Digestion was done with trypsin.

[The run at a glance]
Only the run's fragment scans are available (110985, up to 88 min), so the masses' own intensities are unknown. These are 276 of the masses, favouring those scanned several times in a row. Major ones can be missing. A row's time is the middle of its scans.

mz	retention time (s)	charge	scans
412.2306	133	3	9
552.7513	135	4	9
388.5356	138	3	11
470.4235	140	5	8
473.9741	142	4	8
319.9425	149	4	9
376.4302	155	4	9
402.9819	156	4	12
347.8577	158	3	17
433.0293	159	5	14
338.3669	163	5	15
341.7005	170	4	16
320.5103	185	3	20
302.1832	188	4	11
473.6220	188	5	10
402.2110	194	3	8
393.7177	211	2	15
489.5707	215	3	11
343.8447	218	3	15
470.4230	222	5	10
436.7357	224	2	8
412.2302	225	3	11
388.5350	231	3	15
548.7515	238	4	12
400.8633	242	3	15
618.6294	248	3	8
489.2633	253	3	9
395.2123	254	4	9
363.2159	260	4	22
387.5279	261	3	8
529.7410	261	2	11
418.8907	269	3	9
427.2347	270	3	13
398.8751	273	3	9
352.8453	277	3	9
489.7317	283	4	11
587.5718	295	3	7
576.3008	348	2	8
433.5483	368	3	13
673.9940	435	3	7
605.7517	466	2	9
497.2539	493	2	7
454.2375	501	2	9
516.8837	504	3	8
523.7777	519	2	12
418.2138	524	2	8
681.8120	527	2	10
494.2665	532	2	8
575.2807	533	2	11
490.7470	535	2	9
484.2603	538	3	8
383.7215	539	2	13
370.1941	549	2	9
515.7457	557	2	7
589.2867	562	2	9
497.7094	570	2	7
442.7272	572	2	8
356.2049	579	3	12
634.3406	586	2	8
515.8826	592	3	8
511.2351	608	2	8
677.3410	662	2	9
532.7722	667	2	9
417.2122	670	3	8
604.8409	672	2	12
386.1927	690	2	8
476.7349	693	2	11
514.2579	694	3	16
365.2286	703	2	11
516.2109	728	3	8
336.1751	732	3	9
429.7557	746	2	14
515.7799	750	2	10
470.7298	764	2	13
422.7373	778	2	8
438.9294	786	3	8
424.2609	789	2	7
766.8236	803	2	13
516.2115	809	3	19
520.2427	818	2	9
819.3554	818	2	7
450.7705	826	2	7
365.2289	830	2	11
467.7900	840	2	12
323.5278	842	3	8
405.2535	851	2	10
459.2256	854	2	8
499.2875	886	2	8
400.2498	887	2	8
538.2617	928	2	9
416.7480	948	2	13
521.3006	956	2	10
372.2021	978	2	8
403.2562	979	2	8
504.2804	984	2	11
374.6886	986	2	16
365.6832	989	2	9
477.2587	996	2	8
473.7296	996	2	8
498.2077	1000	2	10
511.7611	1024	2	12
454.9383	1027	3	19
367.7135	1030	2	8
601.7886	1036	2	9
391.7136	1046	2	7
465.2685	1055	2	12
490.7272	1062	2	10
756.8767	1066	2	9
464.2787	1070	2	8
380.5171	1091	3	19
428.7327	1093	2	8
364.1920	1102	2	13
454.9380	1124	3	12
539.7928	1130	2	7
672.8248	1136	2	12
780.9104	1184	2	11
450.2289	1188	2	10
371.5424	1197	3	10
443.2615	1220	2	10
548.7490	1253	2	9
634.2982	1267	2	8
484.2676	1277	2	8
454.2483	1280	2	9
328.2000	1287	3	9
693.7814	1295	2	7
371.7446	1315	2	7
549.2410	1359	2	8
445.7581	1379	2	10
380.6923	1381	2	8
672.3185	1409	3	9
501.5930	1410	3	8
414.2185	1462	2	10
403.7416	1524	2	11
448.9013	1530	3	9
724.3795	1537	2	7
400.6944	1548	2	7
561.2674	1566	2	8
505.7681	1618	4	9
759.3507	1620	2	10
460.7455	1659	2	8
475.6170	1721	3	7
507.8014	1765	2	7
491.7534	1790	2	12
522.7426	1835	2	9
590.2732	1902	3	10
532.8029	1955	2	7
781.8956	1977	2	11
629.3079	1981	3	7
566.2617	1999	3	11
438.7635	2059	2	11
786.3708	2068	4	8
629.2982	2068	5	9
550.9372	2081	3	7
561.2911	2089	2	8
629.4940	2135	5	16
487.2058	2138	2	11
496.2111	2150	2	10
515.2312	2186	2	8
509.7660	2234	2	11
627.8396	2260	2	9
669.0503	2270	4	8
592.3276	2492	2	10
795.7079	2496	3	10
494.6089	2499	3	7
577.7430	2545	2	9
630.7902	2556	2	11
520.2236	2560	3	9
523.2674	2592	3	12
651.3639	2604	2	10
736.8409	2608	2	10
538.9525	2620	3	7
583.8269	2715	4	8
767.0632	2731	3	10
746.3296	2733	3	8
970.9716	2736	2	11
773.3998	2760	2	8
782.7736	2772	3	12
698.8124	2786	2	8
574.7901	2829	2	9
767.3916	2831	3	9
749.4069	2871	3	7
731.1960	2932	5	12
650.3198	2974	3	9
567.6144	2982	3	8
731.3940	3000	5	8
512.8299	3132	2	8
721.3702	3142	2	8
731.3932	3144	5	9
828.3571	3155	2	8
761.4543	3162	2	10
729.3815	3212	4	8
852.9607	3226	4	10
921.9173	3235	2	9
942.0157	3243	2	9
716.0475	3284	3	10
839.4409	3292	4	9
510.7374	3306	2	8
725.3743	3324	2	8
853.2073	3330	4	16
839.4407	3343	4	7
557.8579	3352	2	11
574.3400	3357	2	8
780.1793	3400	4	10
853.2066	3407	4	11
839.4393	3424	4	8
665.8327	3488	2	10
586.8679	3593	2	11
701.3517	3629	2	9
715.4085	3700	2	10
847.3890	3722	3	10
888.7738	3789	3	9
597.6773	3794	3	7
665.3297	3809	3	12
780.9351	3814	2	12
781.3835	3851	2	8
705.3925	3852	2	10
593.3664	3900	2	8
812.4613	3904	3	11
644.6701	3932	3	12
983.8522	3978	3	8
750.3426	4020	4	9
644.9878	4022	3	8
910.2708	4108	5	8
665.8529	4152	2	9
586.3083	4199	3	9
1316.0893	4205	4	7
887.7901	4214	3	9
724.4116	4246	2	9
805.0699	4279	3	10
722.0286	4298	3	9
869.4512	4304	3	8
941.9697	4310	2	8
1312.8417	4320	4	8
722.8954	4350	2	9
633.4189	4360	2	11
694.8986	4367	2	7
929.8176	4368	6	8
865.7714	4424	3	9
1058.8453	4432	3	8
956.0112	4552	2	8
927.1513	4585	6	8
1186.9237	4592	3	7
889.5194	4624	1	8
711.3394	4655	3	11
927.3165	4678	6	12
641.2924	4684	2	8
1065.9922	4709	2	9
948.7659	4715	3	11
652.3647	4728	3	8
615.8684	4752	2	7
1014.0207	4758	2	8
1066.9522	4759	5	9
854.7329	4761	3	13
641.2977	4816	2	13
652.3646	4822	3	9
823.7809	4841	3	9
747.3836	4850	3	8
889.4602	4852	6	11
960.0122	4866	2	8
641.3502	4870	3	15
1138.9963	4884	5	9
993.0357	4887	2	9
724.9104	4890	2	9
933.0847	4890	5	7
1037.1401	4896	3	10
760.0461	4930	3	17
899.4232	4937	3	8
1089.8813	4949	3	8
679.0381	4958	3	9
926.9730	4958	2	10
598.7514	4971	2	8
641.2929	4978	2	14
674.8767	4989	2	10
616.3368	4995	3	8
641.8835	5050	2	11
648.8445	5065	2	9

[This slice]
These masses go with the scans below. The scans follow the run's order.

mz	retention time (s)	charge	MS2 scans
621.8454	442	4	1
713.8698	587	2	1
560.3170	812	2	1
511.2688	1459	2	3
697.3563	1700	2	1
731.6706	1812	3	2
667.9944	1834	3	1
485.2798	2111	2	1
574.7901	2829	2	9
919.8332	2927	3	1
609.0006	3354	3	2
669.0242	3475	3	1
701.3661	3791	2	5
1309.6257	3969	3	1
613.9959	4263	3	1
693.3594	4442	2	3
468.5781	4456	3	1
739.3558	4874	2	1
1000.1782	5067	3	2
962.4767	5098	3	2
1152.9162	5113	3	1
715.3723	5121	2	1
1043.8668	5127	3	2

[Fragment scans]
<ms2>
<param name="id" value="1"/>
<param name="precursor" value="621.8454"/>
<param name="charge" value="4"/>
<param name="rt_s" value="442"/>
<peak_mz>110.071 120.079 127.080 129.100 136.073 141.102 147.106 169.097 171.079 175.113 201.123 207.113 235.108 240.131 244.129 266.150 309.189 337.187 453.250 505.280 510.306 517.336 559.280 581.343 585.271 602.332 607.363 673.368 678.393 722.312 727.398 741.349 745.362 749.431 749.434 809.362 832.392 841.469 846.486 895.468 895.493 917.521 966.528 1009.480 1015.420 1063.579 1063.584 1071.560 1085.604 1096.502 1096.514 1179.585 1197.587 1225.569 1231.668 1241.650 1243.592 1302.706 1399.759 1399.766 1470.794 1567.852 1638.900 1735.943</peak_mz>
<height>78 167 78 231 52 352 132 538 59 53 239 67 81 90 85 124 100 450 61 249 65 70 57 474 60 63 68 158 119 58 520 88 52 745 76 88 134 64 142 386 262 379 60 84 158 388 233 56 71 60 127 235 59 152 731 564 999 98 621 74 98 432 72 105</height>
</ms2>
Identified fragments:
727.40,y6+
895.49,y8+
966.53,y9+
1063.58,y10+
1231.67,y12+
1302.71,y13+
1399.76,y14+
1470.79,y15+
1567.85,y16+
1638.90,y17+
1735.94,y18+
510.31,b6+
581.34,b7+
678.39,b8+
749.43,b9+
846.49,b10+
917.52,b11+
1085.60,b13+
141.10,internal PA-CO
169.10,internal PA
266.15,internal PAP
337.19,internal APAP
505.28,internal PAPAPA
Candidate: KPAAAAAPAPAPAPAPAPAPAPPKEEK
Confidence: very strong, 99%

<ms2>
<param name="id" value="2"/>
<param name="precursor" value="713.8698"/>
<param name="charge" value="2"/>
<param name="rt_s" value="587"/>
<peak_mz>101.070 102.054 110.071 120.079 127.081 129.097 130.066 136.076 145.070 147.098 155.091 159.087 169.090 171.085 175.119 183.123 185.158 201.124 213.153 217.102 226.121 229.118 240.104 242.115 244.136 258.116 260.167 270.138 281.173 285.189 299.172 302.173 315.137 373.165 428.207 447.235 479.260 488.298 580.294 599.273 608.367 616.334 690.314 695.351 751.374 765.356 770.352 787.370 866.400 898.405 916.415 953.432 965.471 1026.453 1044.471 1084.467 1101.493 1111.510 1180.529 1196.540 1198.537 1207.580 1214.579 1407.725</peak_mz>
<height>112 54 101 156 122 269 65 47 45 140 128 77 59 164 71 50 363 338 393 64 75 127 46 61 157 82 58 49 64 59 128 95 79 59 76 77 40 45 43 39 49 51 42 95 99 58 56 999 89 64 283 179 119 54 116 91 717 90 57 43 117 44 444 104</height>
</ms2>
Identified fragments:
175.12,y1+
447.24,y4+
690.31,y6+
787.37,y7+
916.42,y8+
1044.47,y9+
1101.49,y10+
1214.58,y11+
898.41,y8-H2O+
1026.45,y9-H2O+
1084.47,y10-NH3+
599.27,y11-NH3++
299.17,internal IGQ
101.07,immonium Q
102.05,immonium E
Candidate: IVIGQEPNETGNR
Confidence: very strong, 99%

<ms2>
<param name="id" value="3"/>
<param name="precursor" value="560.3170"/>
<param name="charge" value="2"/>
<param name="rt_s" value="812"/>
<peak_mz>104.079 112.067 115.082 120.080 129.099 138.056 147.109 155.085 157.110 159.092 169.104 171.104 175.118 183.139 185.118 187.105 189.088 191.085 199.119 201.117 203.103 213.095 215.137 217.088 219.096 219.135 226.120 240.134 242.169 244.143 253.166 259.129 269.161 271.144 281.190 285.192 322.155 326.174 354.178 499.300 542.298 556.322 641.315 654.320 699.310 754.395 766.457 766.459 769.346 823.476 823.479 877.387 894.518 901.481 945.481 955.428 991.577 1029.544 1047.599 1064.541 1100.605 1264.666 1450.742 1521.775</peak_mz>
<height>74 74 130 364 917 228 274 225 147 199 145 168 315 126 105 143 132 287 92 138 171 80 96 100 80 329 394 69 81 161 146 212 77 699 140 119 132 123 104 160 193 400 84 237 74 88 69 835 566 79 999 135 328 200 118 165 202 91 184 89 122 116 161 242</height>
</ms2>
Identified fragments:
175.12,y1+
499.30,y5+
556.32,y6+
766.46,y8+
823.48,y9+
894.52,y10+
991.58,y11+
226.12,b3+
354.18,b5+
157.11,y1-H2O+
Candidate: AGPAGPIGPVGAR
Confidence: very strong, 99%

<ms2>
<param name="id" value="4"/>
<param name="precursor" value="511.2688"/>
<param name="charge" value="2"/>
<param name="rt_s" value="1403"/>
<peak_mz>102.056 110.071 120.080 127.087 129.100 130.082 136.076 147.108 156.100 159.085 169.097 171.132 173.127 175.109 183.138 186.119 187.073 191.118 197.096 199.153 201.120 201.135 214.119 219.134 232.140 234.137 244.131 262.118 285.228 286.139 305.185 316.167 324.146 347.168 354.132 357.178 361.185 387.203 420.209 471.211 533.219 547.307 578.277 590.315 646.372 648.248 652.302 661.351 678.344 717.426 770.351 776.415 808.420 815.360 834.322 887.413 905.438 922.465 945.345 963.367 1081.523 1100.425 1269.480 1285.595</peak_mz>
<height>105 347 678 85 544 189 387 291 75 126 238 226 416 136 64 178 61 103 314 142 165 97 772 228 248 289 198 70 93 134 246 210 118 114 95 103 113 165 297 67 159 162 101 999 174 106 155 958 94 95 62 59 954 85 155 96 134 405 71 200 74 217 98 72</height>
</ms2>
Identified fragments:
305.19,y3+
420.21,y4+
590.32,y6+
661.35,y7+
808.42,y8+
922.47,y9+
214.12,b2+
361.19,b3+
905.44,y9-NH3+
187.07,internal DA
262.12,internal NF
286.14,internal GLD
357.18,internal AGLD
120.08,immonium F
Candidate: VNFAGLDASK
Confidence: very strong, 99%

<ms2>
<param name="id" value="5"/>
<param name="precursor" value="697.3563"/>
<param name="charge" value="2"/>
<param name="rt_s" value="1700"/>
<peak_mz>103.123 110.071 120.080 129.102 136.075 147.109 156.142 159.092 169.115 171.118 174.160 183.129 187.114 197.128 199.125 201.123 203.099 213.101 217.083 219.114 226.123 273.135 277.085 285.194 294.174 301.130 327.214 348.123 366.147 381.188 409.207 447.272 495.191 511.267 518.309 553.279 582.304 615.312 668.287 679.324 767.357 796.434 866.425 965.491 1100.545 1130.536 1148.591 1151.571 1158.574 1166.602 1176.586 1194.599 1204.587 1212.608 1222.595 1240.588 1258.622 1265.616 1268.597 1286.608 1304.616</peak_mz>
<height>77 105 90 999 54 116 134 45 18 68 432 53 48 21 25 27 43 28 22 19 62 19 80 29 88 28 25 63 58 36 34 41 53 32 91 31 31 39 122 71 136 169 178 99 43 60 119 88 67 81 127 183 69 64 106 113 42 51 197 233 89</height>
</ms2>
Identified fragments:
409.21,y3+
668.29,y6+
767.36,y7+
866.43,y8+
965.49,y9+
1151.57,y10+
1265.62,y11+
1100.55,b10+
129.10,y1-H2O+
511.27,b4-NH3+
120.08,immonium F
159.09,immonium W
Candidate: KNWVVVGSDDFK
Confidence: very strong, 99%

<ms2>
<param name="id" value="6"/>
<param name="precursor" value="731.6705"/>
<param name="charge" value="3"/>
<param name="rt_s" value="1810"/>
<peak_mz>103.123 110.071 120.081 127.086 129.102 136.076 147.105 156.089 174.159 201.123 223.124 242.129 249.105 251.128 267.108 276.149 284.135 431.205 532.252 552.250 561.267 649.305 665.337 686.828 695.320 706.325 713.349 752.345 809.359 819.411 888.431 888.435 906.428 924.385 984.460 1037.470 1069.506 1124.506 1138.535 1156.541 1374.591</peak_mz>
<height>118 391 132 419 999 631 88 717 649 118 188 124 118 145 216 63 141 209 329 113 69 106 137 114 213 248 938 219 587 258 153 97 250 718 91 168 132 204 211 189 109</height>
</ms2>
Identified fragments:
284.14,y2+
431.21,y3+
532.25,y4+
695.32,y5+
752.35,y6+
809.36,y7+
924.39,y8+
1037.47,y9+
1124.51,y10+
1374.59,y12+
706.33,b7+
819.41,b8+
1069.51,b10+
1156.54,b11+
267.11,y2-NH3+
552.25,b6-NH3+
888.43,b9-H2O+
1138.54,b11-H2O+
127.09,a2+
201.12,internal IS
649.31,internal PSQAQH
110.07,immonium H
120.08,immonium F
136.08,immonium Y
Candidate: GPSQAQHISYSLDGGYTFQH
Confidence: very strong, 99%

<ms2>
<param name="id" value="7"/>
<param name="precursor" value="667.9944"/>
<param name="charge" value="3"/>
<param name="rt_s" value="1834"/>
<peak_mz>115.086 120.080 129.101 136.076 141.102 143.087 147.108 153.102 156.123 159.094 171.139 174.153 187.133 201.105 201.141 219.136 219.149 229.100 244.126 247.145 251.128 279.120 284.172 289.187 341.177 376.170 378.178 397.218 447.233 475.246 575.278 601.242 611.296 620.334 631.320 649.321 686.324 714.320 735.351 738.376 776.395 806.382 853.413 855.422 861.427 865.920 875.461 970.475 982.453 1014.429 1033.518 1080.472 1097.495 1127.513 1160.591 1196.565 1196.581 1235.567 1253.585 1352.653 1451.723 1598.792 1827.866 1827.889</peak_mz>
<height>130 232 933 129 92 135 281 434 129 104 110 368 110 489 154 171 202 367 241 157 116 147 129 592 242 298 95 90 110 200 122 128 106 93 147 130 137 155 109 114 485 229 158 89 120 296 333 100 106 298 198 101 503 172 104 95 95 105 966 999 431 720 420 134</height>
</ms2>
Identified fragments:
284.17,y2+
776.40,y6+
875.46,y7+
1160.59,y10+
601.24,b5+
714.32,b6+
1014.43,b9+
1127.51,b10+
129.10,y1-H2O+
686.32,a6+
136.08,immonium Y
Candidate: YEHGNIQDGLVSEYLHK
Confidence: strong, 90%

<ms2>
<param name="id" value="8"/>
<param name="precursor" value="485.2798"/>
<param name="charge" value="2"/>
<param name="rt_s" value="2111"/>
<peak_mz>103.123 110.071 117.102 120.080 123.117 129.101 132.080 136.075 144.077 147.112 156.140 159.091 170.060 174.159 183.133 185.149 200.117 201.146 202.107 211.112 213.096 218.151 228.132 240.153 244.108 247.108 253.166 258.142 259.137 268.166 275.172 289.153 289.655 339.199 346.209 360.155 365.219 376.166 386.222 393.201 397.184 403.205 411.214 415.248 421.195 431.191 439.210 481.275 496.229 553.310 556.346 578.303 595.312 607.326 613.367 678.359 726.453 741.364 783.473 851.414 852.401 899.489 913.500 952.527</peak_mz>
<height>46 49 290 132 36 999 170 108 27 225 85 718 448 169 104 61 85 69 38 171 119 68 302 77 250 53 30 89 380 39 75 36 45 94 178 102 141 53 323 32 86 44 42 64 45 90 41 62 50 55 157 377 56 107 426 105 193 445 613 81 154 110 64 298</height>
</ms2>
Identified fragments:
147.11,y1+
275.17,y2+
346.21,y3+
556.35,y5+
613.37,y6+
726.45,y7+
783.47,y8+
244.11,b2+
129.10,y1-H2O+
258.14,y2-NH3+
268.17,internal LGP
159.09,immonium W
Candidate: WGLGPIAQK
Confidence: very strong, 99%

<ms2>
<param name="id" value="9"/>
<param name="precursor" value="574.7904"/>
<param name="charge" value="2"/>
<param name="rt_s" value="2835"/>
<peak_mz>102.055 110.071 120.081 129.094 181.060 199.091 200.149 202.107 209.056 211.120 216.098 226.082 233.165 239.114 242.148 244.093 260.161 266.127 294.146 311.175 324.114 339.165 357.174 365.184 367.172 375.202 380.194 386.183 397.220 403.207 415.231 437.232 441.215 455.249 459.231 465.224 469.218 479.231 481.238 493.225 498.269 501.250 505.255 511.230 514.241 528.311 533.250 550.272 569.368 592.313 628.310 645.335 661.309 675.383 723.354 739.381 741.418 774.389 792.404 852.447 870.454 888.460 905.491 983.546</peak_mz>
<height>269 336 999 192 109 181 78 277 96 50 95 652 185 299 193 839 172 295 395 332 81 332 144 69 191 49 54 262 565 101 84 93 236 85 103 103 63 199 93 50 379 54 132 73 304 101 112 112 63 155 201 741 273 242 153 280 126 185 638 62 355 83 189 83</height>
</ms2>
Identified fragments:
260.16,y2+
397.22,y3+
498.27,y4+
645.34,y5+
792.40,y6+
905.49,y7+
244.09,b2+
357.17,b3+
242.15,y2-H2O+
380.19,y3-NH3+
481.24,y4-NH3+
628.31,y5-NH3+
774.39,y6-H2O+
888.46,y7-NH3+
226.08,b2-H2O+
339.17,b3-H2O+
102.06,a1+
216.10,a2+
211.12,internal TH-CO
239.11,internal TH
266.13,internal HQ
367.17,internal THQ
375.20,internal NLF
386.18,internal FTH
514.24,internal FTHQ
533.25,internal FFTH
110.07,immonium H
120.08,immonium F
Candidate: ENLFFTHQL
Confidence: very strong, 99%

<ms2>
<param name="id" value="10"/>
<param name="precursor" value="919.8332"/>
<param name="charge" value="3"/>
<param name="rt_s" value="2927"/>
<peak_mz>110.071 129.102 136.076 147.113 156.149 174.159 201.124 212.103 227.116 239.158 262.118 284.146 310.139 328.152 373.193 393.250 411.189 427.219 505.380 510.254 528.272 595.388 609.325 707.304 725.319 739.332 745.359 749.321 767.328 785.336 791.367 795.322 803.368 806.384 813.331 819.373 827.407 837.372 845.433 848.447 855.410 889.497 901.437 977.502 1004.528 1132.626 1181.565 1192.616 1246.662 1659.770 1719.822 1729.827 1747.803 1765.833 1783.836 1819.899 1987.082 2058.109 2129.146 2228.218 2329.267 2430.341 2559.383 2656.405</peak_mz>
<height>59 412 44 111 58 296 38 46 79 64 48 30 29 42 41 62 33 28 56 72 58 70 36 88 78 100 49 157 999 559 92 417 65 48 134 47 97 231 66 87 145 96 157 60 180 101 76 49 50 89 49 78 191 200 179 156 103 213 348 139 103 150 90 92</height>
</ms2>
Identified fragments:
147.11,y1+
889.50,y9+
1004.53,y10+
1132.63,y11+
1987.08,y19+
2058.11,y20+
2129.15,y21+
2228.22,y22+
2329.27,y23+
2430.34,y24+
2559.38,y25+
2656.41,y26+
427.22,b4+
528.27,b5+
129.10,y1-H2O+
510.25,b5-H2O+
609.33,b6-H2O+
310.14,internal PET-H2O
328.15,internal PET
Candidate: VPETTVAAADLLNTNIKDGEITTAGIK with an M+2 precursor
Confidence: strong, 90%

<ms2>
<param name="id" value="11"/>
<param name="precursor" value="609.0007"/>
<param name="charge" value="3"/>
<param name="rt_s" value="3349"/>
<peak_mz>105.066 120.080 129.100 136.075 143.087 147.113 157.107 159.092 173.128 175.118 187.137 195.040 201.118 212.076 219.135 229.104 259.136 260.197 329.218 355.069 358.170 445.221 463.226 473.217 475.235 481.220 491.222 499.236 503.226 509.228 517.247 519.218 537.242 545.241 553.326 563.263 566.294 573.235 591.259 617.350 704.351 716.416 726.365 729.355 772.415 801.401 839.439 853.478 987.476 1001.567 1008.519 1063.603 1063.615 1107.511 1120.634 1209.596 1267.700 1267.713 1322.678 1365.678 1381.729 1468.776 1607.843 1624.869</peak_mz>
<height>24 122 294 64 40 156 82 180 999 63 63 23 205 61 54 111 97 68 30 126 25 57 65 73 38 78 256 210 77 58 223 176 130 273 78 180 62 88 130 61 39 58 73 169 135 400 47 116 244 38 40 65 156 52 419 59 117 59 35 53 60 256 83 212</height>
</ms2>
Identified fragments:
147.11,y1+
260.20,y2+
617.35,y5+
716.42,y6+
853.48,y7+
1063.62,y9+
1120.63,y10+
1267.70,y11+
1468.78,y13+
1624.87,y15+
1607.84,y15-NH3+
173.13,a2+
358.17,internal GVSN
120.08,immonium F
Candidate: SIGVSNFGPLHVDELLK
Confidence: very strong, 99%

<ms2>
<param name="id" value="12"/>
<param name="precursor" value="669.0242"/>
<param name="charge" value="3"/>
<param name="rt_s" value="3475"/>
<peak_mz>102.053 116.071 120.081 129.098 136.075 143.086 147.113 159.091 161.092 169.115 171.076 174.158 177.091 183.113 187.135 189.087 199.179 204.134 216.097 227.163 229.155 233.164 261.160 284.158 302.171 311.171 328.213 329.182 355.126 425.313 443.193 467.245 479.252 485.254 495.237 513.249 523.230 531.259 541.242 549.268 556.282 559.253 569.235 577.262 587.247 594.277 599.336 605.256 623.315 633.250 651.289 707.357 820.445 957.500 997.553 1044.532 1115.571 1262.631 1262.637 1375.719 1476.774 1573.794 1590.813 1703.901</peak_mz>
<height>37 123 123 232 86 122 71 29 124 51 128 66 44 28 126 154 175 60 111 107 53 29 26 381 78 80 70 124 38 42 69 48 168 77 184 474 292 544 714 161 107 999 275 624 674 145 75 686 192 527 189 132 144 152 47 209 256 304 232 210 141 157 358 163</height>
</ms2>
Identified fragments:
147.11,y1+
204.13,y2+
479.25,y5+
594.28,y6+
707.36,y7+
820.45,y8+
957.50,y9+
1044.53,y10+
1115.57,y11+
1262.64,y12+
1375.72,y13+
1476.77,y14+
1590.81,y15+
1703.90,y16+
189.09,b2+
302.17,b3+
623.32,y12-NH3++
1573.79,y15-NH3+
171.08,b2-H2O+
284.16,b3-H2O+
161.09,a2+
311.17,internal INT-H2O
329.18,internal INT
120.08,immonium F
Candidate: STLINTLFASHLIDSSTGK
Confidence: very strong, 99%

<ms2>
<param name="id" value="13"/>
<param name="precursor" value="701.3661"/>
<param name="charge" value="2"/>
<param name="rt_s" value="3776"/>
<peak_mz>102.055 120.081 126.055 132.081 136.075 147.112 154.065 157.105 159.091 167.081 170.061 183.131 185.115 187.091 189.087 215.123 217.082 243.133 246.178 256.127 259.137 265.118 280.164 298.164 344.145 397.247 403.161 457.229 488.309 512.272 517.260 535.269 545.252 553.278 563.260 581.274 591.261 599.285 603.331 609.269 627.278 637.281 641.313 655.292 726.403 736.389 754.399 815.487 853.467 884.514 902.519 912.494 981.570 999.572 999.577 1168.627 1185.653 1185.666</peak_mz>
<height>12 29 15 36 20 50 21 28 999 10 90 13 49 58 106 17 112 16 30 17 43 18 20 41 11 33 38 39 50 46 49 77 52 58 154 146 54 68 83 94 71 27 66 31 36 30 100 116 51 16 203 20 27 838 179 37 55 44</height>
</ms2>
Identified fragments:
147.11,y1+
246.18,y2+
488.31,y4+
603.33,y5+
815.49,y7+
902.52,y8+
999.57,y9+
1185.65,y10+
217.08,b2+
403.16,b3+
884.51,y8-H2O+
981.57,y9-H2O+
1168.63,y10-NH3+
189.09,a2+
243.13,internal EL
344.15,internal VDE
397.25,internal PSLV
457.23,internal LVDE
512.27,internal PSLVD
641.31,internal PSLVDE
102.06,immonium E
159.09,immonium W
Candidate: SEWPSLVDELVK
Confidence: very strong, 99%

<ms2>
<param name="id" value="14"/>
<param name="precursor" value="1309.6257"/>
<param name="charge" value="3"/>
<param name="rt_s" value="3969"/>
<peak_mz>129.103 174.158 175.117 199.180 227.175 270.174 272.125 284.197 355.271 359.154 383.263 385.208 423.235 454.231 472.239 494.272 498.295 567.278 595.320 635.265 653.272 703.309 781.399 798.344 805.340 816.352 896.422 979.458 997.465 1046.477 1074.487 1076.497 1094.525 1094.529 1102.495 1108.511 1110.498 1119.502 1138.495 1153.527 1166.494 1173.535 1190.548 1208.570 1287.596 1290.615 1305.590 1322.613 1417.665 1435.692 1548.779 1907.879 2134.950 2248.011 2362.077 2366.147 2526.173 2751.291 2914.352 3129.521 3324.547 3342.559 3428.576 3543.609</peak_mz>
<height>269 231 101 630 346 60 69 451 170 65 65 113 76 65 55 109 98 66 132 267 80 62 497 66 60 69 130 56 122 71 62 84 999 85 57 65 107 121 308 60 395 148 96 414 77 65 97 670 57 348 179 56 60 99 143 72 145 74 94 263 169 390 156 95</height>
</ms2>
Identified fragments:
175.12,y1+
423.24,y3+
494.27,y4+
595.32,y5+
781.40,y6+
896.42,y7+
997.47,y8+
1094.53,y9+
1208.57,y10+
1322.61,y11+
1435.69,y12+
1548.78,y13+
3342.56,y29+
227.18,b2+
284.20,b3+
383.26,b4+
498.30,b5+
1108.51,b21++
979.46,y8-H2O+
1190.55,y10-H2O+
1305.59,y11-NH3+
1173.54,y20-H2O++
2751.29,y23-NH3+
3324.55,y29-H2O+
2362.08,b22-NH3+
199.18,a2+
355.27,a4+
272.13,internal GVD
359.15,internal GVDS
385.21,internal IGVD
Candidate: IIGVDSPDGGTFQLYGHNENTYLINNPTDWTATFR
Confidence: very strong, 99%

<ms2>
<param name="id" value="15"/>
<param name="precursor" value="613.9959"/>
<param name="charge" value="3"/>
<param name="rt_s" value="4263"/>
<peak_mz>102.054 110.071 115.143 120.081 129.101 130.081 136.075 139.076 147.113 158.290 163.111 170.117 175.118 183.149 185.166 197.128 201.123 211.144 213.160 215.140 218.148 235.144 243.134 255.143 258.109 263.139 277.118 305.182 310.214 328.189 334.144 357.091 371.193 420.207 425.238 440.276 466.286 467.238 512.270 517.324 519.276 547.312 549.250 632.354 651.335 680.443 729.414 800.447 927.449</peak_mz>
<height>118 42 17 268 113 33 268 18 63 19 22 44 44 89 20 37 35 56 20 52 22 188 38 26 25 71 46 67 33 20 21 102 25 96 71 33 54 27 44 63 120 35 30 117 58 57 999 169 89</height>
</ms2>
Identified fragments:
147.11,y1+
218.15,y2+
305.18,y3+
420.21,y4+
519.28,y5+
729.41,y7+
800.45,y8+
263.14,b2+
651.34,b6+
927.45,b8+
129.10,y1-H2O+
201.12,y2-NH3+
235.14,a2+
183.15,internal PL-CO
185.17,internal LV-CO
211.14,internal PL
213.16,internal LV
215.14,internal EL-CO
243.13,internal EL
277.12,internal FE
310.21,internal PLV
328.19,internal LVD
425.24,internal PLVD
512.27,internal PLVDS
102.05,immonium E
120.08,immonium F
136.08,immonium Y
Candidate: YVTSSLFELAPLVDSAK
Confidence: very strong, 99%

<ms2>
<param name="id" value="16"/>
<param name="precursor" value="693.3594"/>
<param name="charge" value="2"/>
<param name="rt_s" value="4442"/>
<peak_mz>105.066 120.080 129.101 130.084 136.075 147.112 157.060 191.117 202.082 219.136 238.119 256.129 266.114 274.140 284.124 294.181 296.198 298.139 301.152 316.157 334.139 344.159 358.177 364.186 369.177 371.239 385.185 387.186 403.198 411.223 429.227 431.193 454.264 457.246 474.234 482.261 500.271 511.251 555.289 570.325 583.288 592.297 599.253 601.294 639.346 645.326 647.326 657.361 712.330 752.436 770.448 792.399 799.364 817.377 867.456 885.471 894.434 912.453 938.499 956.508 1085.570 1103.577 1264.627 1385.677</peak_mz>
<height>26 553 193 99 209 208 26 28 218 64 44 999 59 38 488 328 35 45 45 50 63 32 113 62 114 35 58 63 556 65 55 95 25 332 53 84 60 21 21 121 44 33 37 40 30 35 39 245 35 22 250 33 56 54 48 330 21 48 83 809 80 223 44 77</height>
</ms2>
Identified fragments: none made
Candidate: none found

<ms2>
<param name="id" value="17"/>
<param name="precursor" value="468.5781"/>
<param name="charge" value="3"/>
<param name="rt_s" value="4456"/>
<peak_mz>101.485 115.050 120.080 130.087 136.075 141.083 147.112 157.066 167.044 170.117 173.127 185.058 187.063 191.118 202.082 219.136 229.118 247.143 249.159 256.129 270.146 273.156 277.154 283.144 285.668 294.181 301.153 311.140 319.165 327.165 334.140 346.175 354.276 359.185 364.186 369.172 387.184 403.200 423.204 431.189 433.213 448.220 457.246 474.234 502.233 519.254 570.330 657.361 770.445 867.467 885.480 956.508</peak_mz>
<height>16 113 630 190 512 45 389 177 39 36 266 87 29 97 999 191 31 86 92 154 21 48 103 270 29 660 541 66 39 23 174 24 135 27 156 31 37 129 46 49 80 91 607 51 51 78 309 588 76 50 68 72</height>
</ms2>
Identified fragments:
147.11,y1+
294.18,y2+
457.25,y3+
570.33,y4+
285.67,y4++
657.36,y5+
770.45,y6+
885.48,y7+
956.51,y8+
202.08,b2+
301.15,b3+
448.22,b4+
519.25,b5+
130.09,y1-NH3+
277.15,y2-NH3+
867.47,y7-H2O+
185.06,b2-NH3+
283.14,b3-H2O+
431.19,b4-NH3+
502.23,b5-NH3+
273.16,a3+
229.12,internal DL
247.14,internal VF
311.14,internal YF
334.14,internal FAD
346.18,internal SLY-H2O
364.19,internal SLY
387.18,internal ADLS
120.08,immonium F
136.08,immonium Y
Candidate: SNVFADLSLYFK
Confidence: very strong, 99%

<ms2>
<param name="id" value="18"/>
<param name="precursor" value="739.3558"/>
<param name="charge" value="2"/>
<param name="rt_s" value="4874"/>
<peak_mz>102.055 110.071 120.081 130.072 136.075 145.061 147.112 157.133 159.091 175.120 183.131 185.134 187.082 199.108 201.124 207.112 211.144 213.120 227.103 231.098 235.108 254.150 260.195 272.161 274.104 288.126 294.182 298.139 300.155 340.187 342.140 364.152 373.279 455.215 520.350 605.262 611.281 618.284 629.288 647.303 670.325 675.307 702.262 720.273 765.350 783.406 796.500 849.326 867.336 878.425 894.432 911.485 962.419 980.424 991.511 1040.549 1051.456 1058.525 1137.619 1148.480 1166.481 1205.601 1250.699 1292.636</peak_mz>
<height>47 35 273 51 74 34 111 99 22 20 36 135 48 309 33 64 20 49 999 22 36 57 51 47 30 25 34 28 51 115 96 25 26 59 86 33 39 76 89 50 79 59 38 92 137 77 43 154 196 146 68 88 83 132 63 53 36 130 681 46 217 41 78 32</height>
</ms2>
Identified fragments: none made
Candidate: no confident match
Seems to contain ions of: LASFFQLDNFFK, 2+, precursor 738.88. Ions: y1+ 147.11, b3+ 272.16, y2+ 294.18, y6+ 783.41, y8+ 1058.53, y9+ 1205.60, y10+ 1292.64

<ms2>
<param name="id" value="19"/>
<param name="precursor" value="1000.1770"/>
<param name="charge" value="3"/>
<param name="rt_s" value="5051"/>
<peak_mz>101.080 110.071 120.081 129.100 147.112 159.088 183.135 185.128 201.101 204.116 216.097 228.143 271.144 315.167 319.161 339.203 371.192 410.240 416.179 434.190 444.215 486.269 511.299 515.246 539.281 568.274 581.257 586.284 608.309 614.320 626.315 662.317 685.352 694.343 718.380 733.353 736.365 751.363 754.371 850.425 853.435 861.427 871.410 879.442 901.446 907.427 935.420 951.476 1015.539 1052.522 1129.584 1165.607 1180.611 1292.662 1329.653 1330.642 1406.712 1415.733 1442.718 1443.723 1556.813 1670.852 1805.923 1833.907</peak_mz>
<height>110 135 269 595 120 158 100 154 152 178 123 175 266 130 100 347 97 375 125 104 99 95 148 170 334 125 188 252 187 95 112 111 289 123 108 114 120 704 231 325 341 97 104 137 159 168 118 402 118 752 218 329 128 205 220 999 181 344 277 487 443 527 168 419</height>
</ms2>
Identified fragments:
147.11,y1+
319.16,y3+
434.19,y4+
581.26,y5+
694.34,y6+
751.36,y7+
850.43,y8+
951.48,y9+
1052.52,y10+
1165.61,y11+
1442.72,y13+
608.31,b10++
1330.64,b11+
1443.72,b12+
1556.81,b13+
1670.85,b14+
1833.91,b15+
129.10,y1-H2O+
416.18,y4-H2O+
733.35,y7-H2O+
1415.73,a12+
1805.92,a15+
486.27,internal VWLS
110.07,immonium H
120.08,immonium F
Candidate: KVWLSFTHDTDILNYLTTVGLFDDGK
Confidence: very strong, 99%

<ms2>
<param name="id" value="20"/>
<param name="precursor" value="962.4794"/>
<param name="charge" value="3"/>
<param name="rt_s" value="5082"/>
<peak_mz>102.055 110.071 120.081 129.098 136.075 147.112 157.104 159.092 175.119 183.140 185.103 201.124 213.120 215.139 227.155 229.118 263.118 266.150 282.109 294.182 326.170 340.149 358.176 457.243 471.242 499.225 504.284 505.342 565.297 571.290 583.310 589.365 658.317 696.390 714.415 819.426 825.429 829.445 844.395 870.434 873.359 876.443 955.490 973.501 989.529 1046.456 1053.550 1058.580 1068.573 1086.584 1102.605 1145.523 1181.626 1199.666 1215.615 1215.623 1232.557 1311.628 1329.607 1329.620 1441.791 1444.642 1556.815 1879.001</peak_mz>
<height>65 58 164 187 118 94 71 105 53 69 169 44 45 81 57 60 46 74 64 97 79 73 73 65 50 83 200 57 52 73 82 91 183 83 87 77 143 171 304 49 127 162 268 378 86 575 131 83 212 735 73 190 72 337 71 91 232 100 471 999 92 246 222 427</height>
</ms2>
Identified fragments:
147.11,y1+
294.18,y2+
457.24,y3+
571.29,y4+
658.32,y5+
844.40,y6+
1046.46,y8+
1145.52,y9+
1232.56,y10+
1329.61,y11+
1444.64,y12+
504.28,b4+
714.42,b6+
829.45,b7+
973.50,b9+
1086.58,b10+
1199.67,b11+
1441.79,b13+
1556.82,b14+
955.49,b9-H2O+
1068.57,b10-H2O+
1058.58,a10+
201.12,internal SL
229.12,internal DL
326.17,internal DLP
471.24,internal IEID
583.31,internal PLDGSL
102.06,immonium E
120.08,immonium F
136.08,immonium Y
159.09,immonium W
Candidate: KFDLPLDGSLIEIDPSVSDWSNYFK
Confidence: very strong, 99%

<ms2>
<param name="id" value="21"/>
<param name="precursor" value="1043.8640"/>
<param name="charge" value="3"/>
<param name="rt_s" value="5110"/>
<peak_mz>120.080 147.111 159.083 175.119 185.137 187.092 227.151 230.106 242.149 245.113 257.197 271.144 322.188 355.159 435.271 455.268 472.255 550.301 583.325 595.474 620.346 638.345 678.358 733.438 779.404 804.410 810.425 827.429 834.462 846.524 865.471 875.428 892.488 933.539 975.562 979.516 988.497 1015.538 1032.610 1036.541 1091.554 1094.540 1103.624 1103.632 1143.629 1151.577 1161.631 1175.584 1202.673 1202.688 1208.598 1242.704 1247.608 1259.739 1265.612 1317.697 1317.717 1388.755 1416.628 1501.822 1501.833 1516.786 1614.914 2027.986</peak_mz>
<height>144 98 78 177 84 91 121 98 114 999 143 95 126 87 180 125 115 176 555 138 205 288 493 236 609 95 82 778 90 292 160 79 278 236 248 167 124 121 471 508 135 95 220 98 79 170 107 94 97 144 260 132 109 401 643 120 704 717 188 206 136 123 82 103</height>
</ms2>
Identified fragments: none made
Candidate: unidentified

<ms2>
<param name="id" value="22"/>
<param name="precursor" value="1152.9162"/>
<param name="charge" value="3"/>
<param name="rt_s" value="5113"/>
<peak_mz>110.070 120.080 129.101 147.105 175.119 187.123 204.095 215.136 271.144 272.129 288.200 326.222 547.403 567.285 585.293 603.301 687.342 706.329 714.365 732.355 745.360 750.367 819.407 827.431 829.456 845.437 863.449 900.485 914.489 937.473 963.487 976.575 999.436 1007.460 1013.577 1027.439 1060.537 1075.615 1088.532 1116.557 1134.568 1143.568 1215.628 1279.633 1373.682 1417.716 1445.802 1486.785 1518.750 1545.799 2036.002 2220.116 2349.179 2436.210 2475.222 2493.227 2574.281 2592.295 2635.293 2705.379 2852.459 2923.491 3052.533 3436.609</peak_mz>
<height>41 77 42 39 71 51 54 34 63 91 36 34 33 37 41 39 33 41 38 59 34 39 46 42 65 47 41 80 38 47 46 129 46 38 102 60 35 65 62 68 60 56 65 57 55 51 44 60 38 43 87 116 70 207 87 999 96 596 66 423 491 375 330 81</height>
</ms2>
Identified fragments:
175.12,y1+
288.20,y2+
829.46,y7+
900.49,y8+
1013.58,y9+
1215.63,y11+
1373.68,y13+
1486.79,y14+
2036.00,y18+
2220.12,y20+
2349.18,y21+
2436.21,y22+
2493.23,y23+
2592.30,y24+
2705.38,y25+
2852.46,y26+
2923.49,y27+
3052.53,y28+
603.30,b6+
750.37,b7+
863.45,b8+
2475.22,y23-H2O+
2574.28,y24-H2O+
1417.72,y26-H2O++
272.13,b3-H2O+
585.29,b6-H2O+
732.36,b7-H2O+
845.44,b8-H2O+
120.08,immonium F
Candidate: TSTIEAFLVGSEALYRDDLSASDLANAINEIR with an M+2 precursor
Confidence: very strong, 99%

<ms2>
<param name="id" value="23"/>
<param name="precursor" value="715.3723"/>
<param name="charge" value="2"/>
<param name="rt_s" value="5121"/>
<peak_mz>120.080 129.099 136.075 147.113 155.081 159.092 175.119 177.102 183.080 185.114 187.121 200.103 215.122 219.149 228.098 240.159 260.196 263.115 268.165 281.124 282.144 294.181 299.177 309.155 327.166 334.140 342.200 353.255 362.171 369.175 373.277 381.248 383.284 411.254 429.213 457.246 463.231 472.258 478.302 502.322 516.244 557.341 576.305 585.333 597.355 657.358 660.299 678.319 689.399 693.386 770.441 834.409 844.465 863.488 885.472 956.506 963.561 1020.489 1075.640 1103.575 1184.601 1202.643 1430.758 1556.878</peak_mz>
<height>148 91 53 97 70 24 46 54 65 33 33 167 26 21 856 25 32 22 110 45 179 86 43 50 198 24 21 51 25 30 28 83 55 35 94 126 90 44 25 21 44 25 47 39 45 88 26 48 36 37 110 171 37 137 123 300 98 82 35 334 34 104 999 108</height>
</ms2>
Against scan 17, the neutral mass is about 26.02 Da heavier. Shared peaks include that scan's y1+, y2+, y3+, y5+, y6+, y7+ and y8+. Shifted by that mass: that scan's b2+ to 228.10, b3+ to 327.17.
Identified fragments:
147.11,y1+
294.18,y2+
457.25,y3+
657.36,y5+
770.44,y6+
885.47,y7+
956.51,y8+
1103.58,y9+
1202.64,y10+
228.10,b2+
327.17,b3+
660.30,b6+
309.16,b3-H2O+
200.10,a2+
334.14,internal FAD
120.08,immonium F
136.08,immonium Y
Candidate: [Delta:H(2)C(2)]-SNVFADLSLYFK
Confidence: moderate, 75%

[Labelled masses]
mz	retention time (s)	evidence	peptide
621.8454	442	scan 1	KPAAAAAPAPAPAPAPAPAPAPPKEEK
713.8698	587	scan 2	IVIGQEPNETGNR
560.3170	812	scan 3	AGPAGPIGPVGAR
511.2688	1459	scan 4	VNFAGLDASK
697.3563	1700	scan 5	KNWVVVGSDDFK
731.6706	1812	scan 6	GPSQAQHISYSLDGGYTFQH
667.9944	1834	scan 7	YEHGNIQDGLVSEYLHK
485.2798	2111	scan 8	WGLGPIAQK
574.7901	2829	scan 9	ENLFFTHQL
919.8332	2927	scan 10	VPETTVAAADLLNTNIKDGEITTAGIK with an M+2 precursor
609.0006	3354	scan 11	SIGVSNFGPLHVDELLK
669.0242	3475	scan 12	STLINTLFASHLIDSSTGK
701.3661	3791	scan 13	SEWPSLVDELVK
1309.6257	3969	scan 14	IIGVDSPDGGTFQLYGHNENTYLINNPTDWTATFR
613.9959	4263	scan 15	YVTSSLFELAPLVDSAK
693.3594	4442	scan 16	unlabelled
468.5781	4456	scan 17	SNVFADLSLYFK
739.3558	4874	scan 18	unlabelled
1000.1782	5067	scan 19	KVWLSFTHDTDILNYLTTVGLFDDGK
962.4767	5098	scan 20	KFDLPLDGSLIEIDPSVSDWSNYFK
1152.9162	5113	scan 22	TSTIEAFLVGSEALYRDDLSASDLANAINEIR with an M+2 precursor
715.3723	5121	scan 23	[Delta:H(2)C(2)]-SNVFADLSLYFK (uncertain)
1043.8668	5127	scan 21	unlabelled